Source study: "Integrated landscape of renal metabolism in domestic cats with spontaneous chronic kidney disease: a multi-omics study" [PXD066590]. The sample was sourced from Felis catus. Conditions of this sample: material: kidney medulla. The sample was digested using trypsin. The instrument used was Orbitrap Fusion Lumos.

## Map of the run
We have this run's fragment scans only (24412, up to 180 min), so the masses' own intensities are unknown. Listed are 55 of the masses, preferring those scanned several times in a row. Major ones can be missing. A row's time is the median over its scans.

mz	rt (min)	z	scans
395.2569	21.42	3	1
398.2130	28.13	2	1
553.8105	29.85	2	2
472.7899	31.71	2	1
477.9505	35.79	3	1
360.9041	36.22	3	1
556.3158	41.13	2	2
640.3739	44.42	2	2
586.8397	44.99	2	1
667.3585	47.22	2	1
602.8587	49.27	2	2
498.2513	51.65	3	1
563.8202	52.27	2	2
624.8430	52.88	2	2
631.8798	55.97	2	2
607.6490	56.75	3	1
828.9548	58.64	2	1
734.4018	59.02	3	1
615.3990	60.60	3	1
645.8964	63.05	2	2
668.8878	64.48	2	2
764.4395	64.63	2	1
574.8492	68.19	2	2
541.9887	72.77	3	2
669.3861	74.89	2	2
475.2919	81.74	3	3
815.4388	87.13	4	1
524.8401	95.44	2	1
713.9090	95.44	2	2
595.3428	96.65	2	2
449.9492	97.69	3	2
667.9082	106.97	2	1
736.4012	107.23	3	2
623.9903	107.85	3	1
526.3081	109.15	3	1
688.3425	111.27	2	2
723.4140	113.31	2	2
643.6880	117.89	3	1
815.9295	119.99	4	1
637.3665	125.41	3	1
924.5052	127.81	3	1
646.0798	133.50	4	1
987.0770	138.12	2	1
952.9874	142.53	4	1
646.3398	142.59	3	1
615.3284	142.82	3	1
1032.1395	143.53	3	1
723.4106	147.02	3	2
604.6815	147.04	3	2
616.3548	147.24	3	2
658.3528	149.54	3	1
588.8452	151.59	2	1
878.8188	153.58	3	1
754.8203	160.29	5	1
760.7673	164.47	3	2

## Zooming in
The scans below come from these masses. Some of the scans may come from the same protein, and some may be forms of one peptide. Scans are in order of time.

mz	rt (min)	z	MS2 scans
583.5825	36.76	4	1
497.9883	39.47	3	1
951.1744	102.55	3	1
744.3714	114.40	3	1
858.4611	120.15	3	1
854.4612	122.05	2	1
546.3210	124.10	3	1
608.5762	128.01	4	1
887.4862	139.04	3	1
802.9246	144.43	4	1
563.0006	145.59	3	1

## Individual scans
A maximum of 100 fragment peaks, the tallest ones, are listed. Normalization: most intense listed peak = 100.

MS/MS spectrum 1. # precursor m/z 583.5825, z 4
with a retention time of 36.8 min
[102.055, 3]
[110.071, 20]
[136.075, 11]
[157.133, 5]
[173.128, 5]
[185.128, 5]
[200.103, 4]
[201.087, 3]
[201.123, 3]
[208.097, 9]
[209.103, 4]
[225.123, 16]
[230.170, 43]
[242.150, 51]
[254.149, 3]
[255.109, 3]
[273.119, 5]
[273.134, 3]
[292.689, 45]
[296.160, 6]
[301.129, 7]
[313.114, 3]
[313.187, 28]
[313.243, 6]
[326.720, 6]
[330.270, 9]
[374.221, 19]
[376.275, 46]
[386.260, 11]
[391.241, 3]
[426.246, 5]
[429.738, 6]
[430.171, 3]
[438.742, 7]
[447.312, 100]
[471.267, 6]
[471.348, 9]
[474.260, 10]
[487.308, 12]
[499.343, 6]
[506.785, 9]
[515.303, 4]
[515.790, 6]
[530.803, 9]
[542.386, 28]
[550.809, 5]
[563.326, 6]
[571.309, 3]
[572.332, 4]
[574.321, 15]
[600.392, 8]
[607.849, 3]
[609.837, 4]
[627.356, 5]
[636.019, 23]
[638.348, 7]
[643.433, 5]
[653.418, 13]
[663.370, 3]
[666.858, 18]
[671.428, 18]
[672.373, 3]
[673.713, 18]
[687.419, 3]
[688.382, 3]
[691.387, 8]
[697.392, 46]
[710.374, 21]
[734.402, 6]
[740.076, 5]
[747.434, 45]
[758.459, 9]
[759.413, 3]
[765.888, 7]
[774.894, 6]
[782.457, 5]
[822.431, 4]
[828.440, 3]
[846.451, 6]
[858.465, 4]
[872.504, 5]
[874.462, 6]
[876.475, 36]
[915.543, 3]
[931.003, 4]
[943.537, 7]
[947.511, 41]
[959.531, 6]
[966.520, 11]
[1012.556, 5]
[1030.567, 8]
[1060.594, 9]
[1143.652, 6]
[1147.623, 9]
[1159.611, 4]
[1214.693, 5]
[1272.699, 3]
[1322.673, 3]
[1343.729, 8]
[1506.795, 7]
Peptide: LQALK(tmt)ESGGASLAEYHAK(tmt), near certain, 99%
Matched peaks: 376.28: y1 | 447.31: y2 | 292.69: y3++ | 747.43: y4 | 374.22: y4++ | 876.48: y5 | 438.74: y5++ | 947.51: y6 | 474.26: y6++ | 1060.59: y7 | 530.80: y7++ | 1147.62: y8 | 574.32: y8++ | 609.84: y9++ | 638.35: y10++ | 666.86: y11++ | 710.37: y12++ | 774.89: y13++ | 636.02: y14+++ | 673.71: y15+++ | 697.39: y16+++ | 740.08: y17+++ | 242.15: b2 | 313.19: b3 | 858.47: y5-H2O | 429.74: y5-H2O++ | 765.89: y13-H2O++ | 225.12: b2-NH3 | 296.16: b3-NH3 | 627.36: b11-H2O++ | 157.13: AL-CO internal | 173.13: SL-CO internal | 185.13: AL internal | 200.10: QA internal | 201.09: AE internal | 201.12: SL internal | 209.10: HA internal | 273.12: SGGA internal | 273.13: YH-CO internal | 301.13: YH internal | 430.17: EYH internal | 471.35: LK(tmt) internal | 487.31: K(tmt)E internal | 542.39: ALK(tmt) internal | 600.39: LK(tmt)E internal | 671.43: ALK(tmt)E internal | 687.42: LK(tmt)ES internal | 102.06: imm E | 110.07: imm H | 136.08: imm Y | 230.17: cleaved tag

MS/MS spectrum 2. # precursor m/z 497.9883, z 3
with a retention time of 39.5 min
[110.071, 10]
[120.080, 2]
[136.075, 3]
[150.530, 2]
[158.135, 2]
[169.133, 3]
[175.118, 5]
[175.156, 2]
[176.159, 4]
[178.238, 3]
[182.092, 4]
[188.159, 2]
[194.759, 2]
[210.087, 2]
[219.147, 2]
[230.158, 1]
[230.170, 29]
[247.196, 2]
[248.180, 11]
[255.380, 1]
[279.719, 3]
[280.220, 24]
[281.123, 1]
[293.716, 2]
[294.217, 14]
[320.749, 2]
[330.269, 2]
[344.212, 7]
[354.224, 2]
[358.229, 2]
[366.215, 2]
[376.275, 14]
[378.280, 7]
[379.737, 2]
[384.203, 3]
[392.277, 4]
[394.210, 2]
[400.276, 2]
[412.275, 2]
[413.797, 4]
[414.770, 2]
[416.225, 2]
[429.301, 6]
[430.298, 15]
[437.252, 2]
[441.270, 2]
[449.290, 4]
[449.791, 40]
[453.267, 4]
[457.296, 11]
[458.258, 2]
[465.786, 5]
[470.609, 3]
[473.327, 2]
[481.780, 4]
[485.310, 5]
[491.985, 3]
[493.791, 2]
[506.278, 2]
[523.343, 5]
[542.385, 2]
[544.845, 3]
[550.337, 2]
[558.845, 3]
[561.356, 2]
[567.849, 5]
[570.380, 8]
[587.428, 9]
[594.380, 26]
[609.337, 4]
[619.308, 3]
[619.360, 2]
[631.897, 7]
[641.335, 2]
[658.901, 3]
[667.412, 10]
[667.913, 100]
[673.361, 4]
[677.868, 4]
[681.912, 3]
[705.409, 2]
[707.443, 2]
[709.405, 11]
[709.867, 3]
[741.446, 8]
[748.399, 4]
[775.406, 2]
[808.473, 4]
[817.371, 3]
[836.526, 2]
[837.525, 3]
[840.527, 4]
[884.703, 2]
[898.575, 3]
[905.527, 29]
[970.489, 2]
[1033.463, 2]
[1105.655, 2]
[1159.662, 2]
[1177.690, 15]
Peptide: (tmt)-K(tmt)PVDAFK(tmt), near certain, 99%
Matched peaks: 376.28: y1 | 523.34: y2 | 594.38: y3 | 709.41: y4 | 808.47: y5 | 905.53: y6 | 453.27: y6++ | 587.43: b1 | 294.22: b1++ | 392.28: b3++ | 898.58: b4 | 449.79: b4++ | 485.31: b5++ | 558.85: b6++ | 491.99: p-H2O+++ | 120.08: imm F | 230.17: cleaved tag

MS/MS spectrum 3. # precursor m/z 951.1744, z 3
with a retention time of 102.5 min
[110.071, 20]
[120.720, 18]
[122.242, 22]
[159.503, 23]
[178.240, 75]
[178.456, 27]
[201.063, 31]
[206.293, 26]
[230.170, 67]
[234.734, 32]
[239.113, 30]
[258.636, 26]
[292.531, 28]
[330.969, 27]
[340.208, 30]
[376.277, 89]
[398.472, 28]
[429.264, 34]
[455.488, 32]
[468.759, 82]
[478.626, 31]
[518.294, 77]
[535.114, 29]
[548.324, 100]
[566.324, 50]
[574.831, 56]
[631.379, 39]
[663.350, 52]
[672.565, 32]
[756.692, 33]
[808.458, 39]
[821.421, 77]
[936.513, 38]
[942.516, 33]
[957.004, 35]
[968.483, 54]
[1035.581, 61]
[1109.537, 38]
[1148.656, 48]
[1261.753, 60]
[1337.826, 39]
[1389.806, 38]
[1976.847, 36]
Peptide: (tmt)-AQHLEQVLLQQQTHFGTN(deam)GDK(tmt), near certain, 99%
Matched peaks: 376.28: y1 | 548.32: y3 | 663.35: y4 | 821.42: y6 | 968.48: y7 | 429.26: b2 | 566.32: b3 | 340.21: b4++ | 808.46: b5 | 936.51: b6 | 468.76: b6++ | 1035.58: b7 | 518.29: b7++ | 1148.66: b8 | 574.83: b8++ | 1261.75: b9 | 631.38: b9++ | 1389.81: b10 | 942.52: b14++ | 239.11: TH internal | 110.07: imm H | 230.17: cleaved tag

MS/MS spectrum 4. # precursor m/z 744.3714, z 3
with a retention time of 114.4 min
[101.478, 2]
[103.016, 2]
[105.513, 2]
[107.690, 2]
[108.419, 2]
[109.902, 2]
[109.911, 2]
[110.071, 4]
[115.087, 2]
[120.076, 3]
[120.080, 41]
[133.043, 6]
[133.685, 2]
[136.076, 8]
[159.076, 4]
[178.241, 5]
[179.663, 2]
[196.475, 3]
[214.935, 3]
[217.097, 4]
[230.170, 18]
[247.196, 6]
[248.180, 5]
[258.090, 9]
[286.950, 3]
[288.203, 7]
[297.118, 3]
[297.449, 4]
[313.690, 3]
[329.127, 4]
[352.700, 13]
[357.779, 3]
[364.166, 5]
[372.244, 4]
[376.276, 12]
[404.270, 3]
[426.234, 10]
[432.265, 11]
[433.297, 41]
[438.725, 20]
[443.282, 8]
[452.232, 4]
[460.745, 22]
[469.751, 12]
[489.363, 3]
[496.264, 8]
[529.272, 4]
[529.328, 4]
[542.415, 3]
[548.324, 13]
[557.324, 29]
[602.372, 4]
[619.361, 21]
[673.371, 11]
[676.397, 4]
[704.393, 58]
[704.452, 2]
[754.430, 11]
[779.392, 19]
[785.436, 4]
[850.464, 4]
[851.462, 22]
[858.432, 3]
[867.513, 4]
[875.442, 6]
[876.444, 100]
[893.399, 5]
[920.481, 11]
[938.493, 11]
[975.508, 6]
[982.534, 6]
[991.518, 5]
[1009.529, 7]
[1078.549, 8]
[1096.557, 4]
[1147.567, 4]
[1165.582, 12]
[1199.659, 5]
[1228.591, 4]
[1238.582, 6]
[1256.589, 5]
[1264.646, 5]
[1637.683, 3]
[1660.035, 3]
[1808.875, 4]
Peptide: (tmt)-AAANFFSASC(cam)VPC(cam)ADGK(tmt), near certain, 99%
Matched peaks: 376.28: y1 | 433.30: y2 | 548.32: y3 | 619.36: y4 | 779.39: y5 | 876.44: y6 | 438.73: y6++ | 975.51: y7 | 372.24: b2 | 443.28: b3 | 557.32: b4 | 704.39: b5 | 851.46: b6 | 938.49: b7 | 1009.53: b8 | 1096.56: b9 | 1256.59: b10 | 858.43: y6-H2O | 920.48: b7-H2O | 991.52: b8-H2O | 1078.55: b9-H2O | 1238.58: b10-H2O | 529.33: a4 | 676.40: a5 | 1228.59: a10 | 159.08: SA internal | 258.09: PC(cam) internal | 329.13: PC(cam)A internal | 120.08: imm F | 133.04: imm C(cam) | 230.17: cleaved tag

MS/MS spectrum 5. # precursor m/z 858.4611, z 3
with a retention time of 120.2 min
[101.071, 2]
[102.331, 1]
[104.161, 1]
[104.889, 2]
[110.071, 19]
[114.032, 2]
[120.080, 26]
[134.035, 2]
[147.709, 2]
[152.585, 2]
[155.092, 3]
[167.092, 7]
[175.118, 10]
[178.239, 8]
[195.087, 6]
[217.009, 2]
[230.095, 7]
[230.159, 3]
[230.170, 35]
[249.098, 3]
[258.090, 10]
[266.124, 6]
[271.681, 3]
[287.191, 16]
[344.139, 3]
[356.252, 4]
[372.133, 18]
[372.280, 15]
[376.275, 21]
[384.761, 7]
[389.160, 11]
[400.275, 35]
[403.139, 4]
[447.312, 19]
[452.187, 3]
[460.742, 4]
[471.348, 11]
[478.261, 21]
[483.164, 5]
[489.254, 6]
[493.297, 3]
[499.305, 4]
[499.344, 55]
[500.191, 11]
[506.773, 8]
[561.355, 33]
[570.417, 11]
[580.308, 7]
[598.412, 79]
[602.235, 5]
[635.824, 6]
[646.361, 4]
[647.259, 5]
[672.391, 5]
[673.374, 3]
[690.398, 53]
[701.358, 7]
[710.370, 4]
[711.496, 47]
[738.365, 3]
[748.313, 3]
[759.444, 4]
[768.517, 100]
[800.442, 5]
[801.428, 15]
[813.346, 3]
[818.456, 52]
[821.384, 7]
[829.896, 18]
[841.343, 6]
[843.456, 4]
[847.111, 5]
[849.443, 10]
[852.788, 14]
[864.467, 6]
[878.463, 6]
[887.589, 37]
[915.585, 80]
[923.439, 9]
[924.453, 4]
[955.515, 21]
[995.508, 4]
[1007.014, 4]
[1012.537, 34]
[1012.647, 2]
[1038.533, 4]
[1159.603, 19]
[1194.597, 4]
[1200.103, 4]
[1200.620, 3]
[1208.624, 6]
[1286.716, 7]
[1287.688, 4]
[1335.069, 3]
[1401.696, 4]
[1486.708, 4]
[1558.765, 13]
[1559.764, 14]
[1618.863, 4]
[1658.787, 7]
Peptide: (tmt)-GLVVLGFPC(cam)NQFGHQENAK(tmt), near certain, 99%
Matched peaks: 376.28: y1 | 447.31: y2 | 561.36: y3 | 690.40: y4 | 818.46: y5 | 955.52: y6 | 478.26: y6++ | 1012.54: y7 | 506.77: y7++ | 1159.60: y8 | 580.31: y8++ | 1401.70: y10 | 701.36: y10++ | 1658.79: y12 | 829.90: y12++ | 287.19: b1 | 400.28: b2 | 499.34: b3 | 598.41: b4 | 711.50: b5 | 768.52: b6 | 915.59: b7 | 1012.65: b8 | 1286.72: b10 | 1618.86: b13 | 878.46: b14++ | 1007.01: b16++ | 672.39: y4-H2O | 673.37: y4-NH3 | 800.44: y5-H2O | 801.43: y5-NH3 | 995.51: y7-NH3 | 635.82: y9-NH3++ | 821.38: y12-NH3++ | 372.28: a2 | 471.35: a3 | 570.42: a4 | 887.59: a7 | 852.79: p-NH3+++ | 167.09: GH-CO internal | 195.09: GH internal | 230.10: PC(cam)-CO internal | 258.09: PC(cam) internal | 266.12: HQ internal | 372.13: PC(cam)N internal | 403.14: C(cam)NQ internal | 452.19: GHQE internal | 500.19: PC(cam)NQ internal | 647.26: PC(cam)NQF internal | 101.07: imm Q | 110.07: imm H | 120.08: imm F | 230.17: cleaved tag

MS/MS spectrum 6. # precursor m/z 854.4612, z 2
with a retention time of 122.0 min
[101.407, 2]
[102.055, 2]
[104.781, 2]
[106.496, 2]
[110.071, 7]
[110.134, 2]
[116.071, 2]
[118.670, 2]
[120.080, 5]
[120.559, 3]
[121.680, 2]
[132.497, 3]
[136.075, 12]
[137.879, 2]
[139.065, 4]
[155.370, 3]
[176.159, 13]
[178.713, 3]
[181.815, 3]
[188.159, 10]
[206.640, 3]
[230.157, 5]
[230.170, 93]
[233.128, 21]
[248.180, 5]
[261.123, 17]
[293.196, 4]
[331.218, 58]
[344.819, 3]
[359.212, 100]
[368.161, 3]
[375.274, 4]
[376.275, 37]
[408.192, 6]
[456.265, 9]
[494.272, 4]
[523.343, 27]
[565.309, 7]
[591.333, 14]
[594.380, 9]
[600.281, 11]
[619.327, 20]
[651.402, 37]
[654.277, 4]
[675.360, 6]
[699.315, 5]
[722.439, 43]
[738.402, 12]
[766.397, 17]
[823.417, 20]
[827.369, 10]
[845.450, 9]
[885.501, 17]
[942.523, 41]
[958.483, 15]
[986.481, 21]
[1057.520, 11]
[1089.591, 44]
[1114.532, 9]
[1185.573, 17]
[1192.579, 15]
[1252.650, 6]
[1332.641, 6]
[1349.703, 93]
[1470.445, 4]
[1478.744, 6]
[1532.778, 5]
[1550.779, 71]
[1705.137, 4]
Peptide: (tmt)-EPYFGYAGAFK(tmt), near certain, 99%
Matched peaks: 376.28: y1 | 523.34: y2 | 594.38: y3 | 651.40: y4 | 722.44: y5 | 885.50: y6 | 942.52: y7 | 1089.59: y8 | 1252.65: y9 | 1349.70: y10 | 675.36: y10++ | 359.21: b1 | 456.27: b2 | 619.33: b3 | 766.40: b4 | 823.42: b5 | 986.48: b6 | 1057.52: b7 | 1114.53: b8 | 1185.57: b9 | 1332.64: b10 | 331.22: a1 | 591.33: a3 | 738.40: a4 | 958.48: a6 | 845.45: p-H2O++ | 233.13: PY-CO internal | 261.12: PY internal | 368.16: YFG internal | 408.19: PYF internal | 699.32: PYFGYA internal | 102.06: imm E | 120.08: imm F | 136.08: imm Y | 230.17: cleaved tag

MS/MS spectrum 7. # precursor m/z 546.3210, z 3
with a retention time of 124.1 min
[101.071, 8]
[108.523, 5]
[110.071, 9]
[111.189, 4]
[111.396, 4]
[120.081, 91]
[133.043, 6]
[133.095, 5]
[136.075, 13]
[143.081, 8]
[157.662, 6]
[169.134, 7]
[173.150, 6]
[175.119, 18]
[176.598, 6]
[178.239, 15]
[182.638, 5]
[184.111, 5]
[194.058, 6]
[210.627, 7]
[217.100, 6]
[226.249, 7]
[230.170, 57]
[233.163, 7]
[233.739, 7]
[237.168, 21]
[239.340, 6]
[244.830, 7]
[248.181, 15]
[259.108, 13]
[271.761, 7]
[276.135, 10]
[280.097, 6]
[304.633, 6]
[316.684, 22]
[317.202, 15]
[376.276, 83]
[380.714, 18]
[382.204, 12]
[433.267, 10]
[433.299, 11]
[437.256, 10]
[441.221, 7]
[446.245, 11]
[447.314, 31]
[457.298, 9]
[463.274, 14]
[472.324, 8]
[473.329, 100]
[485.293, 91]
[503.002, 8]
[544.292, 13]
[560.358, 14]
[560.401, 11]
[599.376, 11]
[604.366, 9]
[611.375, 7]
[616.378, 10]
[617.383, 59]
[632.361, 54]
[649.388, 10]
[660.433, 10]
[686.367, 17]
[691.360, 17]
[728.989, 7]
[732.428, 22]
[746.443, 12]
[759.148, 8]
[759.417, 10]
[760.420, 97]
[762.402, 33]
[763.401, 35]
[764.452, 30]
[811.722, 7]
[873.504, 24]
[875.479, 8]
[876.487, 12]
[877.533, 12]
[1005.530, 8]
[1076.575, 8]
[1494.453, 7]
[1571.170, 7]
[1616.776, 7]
Peptide: (tmt)-SPAFQLFGSPK(tmt), near certain, 99%
Matched peaks: 376.28: y1 | 473.33: y2 | 237.17: y2++ | 560.36: y3 | 617.38: y4 | 764.45: y5 | 877.53: y6 | 317.20: b1 | 485.29: b3 | 632.36: b4 | 760.42: b5 | 873.50: b6 | 599.38: y4-H2O | 746.44: y5-H2O | 457.30: a3 | 604.37: a4 | 732.43: a5 | 276.14: FQ internal | 101.07: imm Q | 120.08: imm F | 230.17: cleaved tag

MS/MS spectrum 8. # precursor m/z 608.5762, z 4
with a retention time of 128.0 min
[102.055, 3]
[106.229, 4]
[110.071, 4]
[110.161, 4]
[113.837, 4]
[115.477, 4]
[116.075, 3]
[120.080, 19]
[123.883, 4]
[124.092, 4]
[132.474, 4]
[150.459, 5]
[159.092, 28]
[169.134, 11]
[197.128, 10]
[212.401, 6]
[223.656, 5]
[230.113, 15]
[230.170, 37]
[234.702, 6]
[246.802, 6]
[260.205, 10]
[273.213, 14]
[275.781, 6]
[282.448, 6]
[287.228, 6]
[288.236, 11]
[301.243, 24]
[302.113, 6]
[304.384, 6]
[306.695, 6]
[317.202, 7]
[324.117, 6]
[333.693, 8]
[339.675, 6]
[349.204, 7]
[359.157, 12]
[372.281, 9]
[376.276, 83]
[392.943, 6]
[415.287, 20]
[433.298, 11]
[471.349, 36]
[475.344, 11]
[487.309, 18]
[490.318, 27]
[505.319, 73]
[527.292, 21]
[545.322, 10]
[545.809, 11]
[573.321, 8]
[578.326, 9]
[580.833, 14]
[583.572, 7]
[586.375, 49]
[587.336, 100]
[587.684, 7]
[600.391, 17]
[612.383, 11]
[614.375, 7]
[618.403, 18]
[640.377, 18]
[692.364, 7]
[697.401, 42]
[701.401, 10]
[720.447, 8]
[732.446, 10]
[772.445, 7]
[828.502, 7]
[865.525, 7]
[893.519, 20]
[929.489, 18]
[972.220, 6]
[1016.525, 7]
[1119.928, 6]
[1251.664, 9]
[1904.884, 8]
Peptide: LREQIGPVTQEFWDNLEK(tmt), near certain, 99%
Matched peaks: 376.28: y1 | 505.32: y2 | 618.40: y3 | 732.45: y4 | 527.29: b4 | 640.38: b5 | 697.40: b6 | 349.20: b6++ | 893.52: b8 | 1251.66: b11 | 487.31: y2-H2O | 600.39: y3-H2O | 1016.53: y6-NH3 | 612.38: a5 | 865.53: a8 | 359.16: TQE internal | 102.06: imm E | 120.08: imm F | 159.09: imm W | 230.17: cleaved tag

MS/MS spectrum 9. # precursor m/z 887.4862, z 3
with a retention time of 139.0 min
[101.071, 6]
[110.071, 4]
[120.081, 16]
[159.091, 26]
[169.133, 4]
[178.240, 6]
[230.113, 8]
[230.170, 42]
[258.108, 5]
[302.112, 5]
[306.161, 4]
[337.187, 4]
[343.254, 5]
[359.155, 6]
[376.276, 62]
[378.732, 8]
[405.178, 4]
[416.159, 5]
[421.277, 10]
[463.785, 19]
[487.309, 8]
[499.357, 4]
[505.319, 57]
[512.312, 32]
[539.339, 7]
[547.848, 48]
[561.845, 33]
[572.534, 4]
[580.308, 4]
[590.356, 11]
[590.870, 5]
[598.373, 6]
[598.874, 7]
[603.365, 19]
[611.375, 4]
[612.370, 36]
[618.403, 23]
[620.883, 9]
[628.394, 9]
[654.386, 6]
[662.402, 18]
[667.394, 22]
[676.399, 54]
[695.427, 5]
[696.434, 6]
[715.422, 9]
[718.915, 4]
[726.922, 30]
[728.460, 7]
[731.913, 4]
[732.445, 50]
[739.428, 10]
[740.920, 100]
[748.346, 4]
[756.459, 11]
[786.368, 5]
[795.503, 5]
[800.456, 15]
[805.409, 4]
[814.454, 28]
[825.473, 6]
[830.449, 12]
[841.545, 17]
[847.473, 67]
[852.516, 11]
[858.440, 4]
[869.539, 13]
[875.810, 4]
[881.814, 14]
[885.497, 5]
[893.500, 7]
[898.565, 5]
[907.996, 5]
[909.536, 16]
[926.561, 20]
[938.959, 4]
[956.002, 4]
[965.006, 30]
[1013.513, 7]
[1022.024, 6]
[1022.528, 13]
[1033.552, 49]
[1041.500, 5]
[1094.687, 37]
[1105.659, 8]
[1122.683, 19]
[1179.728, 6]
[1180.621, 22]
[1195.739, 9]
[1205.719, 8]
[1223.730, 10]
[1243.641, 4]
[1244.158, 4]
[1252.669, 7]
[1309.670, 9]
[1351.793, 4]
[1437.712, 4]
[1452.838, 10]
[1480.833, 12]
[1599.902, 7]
Compared with scan 8, the neutral mass is about 229.16 Da heavier. Shared peaks include that scan's y1, y2, y3 and y4. Moved by the same mass, divided by the ion's charge: scan 8's b4 to 756.46, b5 to 869.54, b6 to 926.56, b6++ to 463.79, b8 to 1122.68.
Peptide: (tmt)-LREQIGPVTQEFWDNLEK(tmt), near certain, 99%
Matched peaks: 376.28: y1 | 505.32: y2 | 618.40: y3 | 732.45: y4 | 847.47: y5 | 1033.55: y6 | 1180.62: y7 | 1309.67: y8 | 1437.71: y9 | 343.25: b1 | 499.36: b2 | 628.39: b3 | 756.46: b4 | 378.73: b4++ | 869.54: b5 | 926.56: b6 | 463.79: b6++ | 512.31: b7++ | 1122.68: b8 | 561.85: b8++ | 1223.73: b9 | 612.37: b9++ | 1351.79: b10 | 676.40: b10++ | 1480.83: b11 | 740.92: b11++ | 814.45: b12++ | 965.01: b14++ | 1022.02: b15++ | 487.31: y2-H2O | 715.42: y4-NH3 | 830.45: y5-NH3 | 611.38: b3-NH3 | 739.43: b4-NH3 | 852.52: b5-NH3 | 909.54: b6-NH3 | 1105.66: b8-NH3 | 1205.72: b9-H2O | 603.37: b9-H2O++ | 667.39: b10-H2O++ | 731.91: b11-H2O++ | 956.00: b14-H2O++ | 1013.51: b15-NH3++ | 728.46: a4 | 841.55: a5 | 898.57: a6 | 1094.69: a8 | 1195.74: a9 | 1452.84: a11 | 881.81: p-NH3+++ | 230.11: TQ internal | 258.11: EQ internal | 302.11: WD internal | 359.16: TQE internal | 405.18: QEF internal | 416.16: WDN internal | 101.07: imm Q | 120.08: imm F | 159.09: imm W | 230.17: cleaved tag | 1022.53: b15++ isotope

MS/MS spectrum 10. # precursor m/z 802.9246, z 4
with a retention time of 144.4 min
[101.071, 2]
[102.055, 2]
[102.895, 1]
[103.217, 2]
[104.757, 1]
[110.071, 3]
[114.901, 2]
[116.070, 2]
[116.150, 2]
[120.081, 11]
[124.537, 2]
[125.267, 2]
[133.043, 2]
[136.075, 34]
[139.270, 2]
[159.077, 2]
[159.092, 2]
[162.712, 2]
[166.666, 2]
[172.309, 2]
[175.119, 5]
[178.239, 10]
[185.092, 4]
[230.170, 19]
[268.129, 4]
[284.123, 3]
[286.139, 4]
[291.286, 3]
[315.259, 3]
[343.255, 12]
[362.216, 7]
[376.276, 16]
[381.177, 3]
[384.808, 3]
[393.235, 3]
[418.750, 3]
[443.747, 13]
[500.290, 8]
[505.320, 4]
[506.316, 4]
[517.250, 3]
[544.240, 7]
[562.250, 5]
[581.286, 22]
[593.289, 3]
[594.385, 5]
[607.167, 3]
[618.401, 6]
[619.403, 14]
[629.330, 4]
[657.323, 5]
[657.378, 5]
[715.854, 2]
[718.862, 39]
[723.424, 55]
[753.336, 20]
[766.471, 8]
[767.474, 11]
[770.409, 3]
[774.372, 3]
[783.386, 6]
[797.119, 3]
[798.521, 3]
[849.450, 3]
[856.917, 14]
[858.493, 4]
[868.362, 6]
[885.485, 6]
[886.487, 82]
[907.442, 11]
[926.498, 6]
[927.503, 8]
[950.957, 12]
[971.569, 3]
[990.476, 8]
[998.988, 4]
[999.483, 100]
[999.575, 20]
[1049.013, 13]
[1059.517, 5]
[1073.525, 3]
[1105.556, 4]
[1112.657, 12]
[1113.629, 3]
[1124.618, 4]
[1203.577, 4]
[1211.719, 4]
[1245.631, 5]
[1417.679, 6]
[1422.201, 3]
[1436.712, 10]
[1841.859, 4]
Peptide: (tmt)-LPPGEYILVPSTFEPNK(tmt)DGDFC(cam)VR, near certain, 99%
Matched peaks: 175.12: y1 | 581.29: y4 | 753.34: y6 | 868.36: y7 | 1436.71: y10 | 718.86: y10++ | 783.39: y11++ | 856.92: y12++ | 907.44: y13++ | 950.96: y14++ | 999.48: y15++ | 1049.01: y16++ | 1105.56: y17++ | 343.26: b1 | 594.39: b4 | 723.42: b5 | 886.49: b6 | 999.58: b7 | 1112.66: b8 | 1211.72: b9 | 774.37: y11-H2O++ | 990.48: y15-H2O++ | 315.26: a1 | 858.49: a6 | 185.09: PS internal | 268.13: PST-H2O internal | 284.12: PGE internal | 286.14: PST internal | 381.18: PPGE internal | 544.24: PPGEY internal | 562.25: PSTFE internal | 657.32: PPGEYI internal | 102.06: imm E | 120.08: imm F | 133.04: imm C(cam) | 136.08: imm Y | 230.17: cleaved tag

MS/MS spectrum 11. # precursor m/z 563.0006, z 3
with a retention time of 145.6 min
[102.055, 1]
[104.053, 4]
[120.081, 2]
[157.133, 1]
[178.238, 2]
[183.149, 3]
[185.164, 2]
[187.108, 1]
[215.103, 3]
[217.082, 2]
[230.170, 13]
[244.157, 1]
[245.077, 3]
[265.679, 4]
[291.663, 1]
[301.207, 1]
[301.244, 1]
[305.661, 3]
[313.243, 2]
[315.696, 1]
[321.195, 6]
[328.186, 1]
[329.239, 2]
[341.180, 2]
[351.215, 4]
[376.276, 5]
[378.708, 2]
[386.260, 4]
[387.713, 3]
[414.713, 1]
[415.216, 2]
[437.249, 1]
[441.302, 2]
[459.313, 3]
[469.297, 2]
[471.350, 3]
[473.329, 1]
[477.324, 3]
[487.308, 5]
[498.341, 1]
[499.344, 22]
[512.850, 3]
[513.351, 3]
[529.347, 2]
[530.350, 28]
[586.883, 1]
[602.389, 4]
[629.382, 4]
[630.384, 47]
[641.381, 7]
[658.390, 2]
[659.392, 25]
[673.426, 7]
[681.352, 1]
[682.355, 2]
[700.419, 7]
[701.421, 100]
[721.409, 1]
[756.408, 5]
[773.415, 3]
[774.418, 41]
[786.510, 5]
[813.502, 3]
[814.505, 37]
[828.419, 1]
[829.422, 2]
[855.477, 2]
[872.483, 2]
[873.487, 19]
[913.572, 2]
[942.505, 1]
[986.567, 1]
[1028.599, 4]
Peptide: (tmt)-VGLMAIVDEAT(-h2o)K(tmt), very likely, 90%
Matched peaks: 376.28: y1 | 459.31: y2 | 530.35: y3 | 265.68: y3++ | 659.39: y4 | 774.42: y5 | 387.71: y5++ | 873.49: y6 | 437.25: y6++ | 986.57: y7 | 329.24: b1 | 386.26: b2 | 499.34: b3 | 630.38: b4 | 701.42: b5 | 814.51: b6 | 913.57: b7 | 1028.60: b8 | 441.30: y2-H2O | 641.38: y4-H2O | 321.20: y4-H2O++ | 756.41: y5-H2O | 378.71: y5-H2O++ | 855.48: y6-H2O | 301.24: a1 | 471.35: a3 | 602.39: a4 | 673.43: a5 | 786.51: a6 | 187.11: VD-CO internal | 215.10: VD internal | 217.08: DE-CO internal | 245.08: DE internal | 328.19: IVD internal | 102.06: imm E | 104.05: imm M | 230.17: cleaved tag

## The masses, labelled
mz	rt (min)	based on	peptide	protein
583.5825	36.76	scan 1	LQALK(tmt)ESGGASLAEYHAK(tmt)	APOA1
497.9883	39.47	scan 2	(tmt)-K(tmt)PVDAFK(tmt)	LTF
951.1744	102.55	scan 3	(tmt)-AQHLEQVLLQQQTHFGTN(deam)GDK(tmt)	LTF
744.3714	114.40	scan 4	(tmt)-AAANFFSASC(cam)VPC(cam)ADGK(tmt)	LTF
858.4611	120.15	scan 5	(tmt)-GLVVLGFPC(cam)NQFGHQENAK(tmt)	GPX1
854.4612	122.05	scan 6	(tmt)-EPYFGYAGAFK(tmt)	LTF
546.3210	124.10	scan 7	(tmt)-SPAFQLFGSPK(tmt)	LTF
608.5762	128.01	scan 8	LREQIGPVTQEFWDNLEK(tmt)	APOA1
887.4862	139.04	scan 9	(tmt)-LREQIGPVTQEFWDNLEK(tmt)	APOA1
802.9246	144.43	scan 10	(tmt)-LPPGEYILVPSTFEPNK(tmt)DGDFC(cam)VR	CAPN2
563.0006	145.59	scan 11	(tmt)-VGLMAIVDEAT(-h2o)K(tmt)	APOA1

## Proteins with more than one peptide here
- Scans 1, 8, 9 and 11: 3 peptides of Apolipoprotein A-I (APOA1, A0ABI7YH13). These scans cover residues 133-150, 251-268 and 300-311 of its 316 residues.
- Scans 2, 3, 4, 6 and 7: 5 peptides of Lactotransferrin (LTF, A0ABI7ZHK1). These scans cover residues 167-183, 206-216, 256-262, 302-312 and 623-643 of its 723 residues.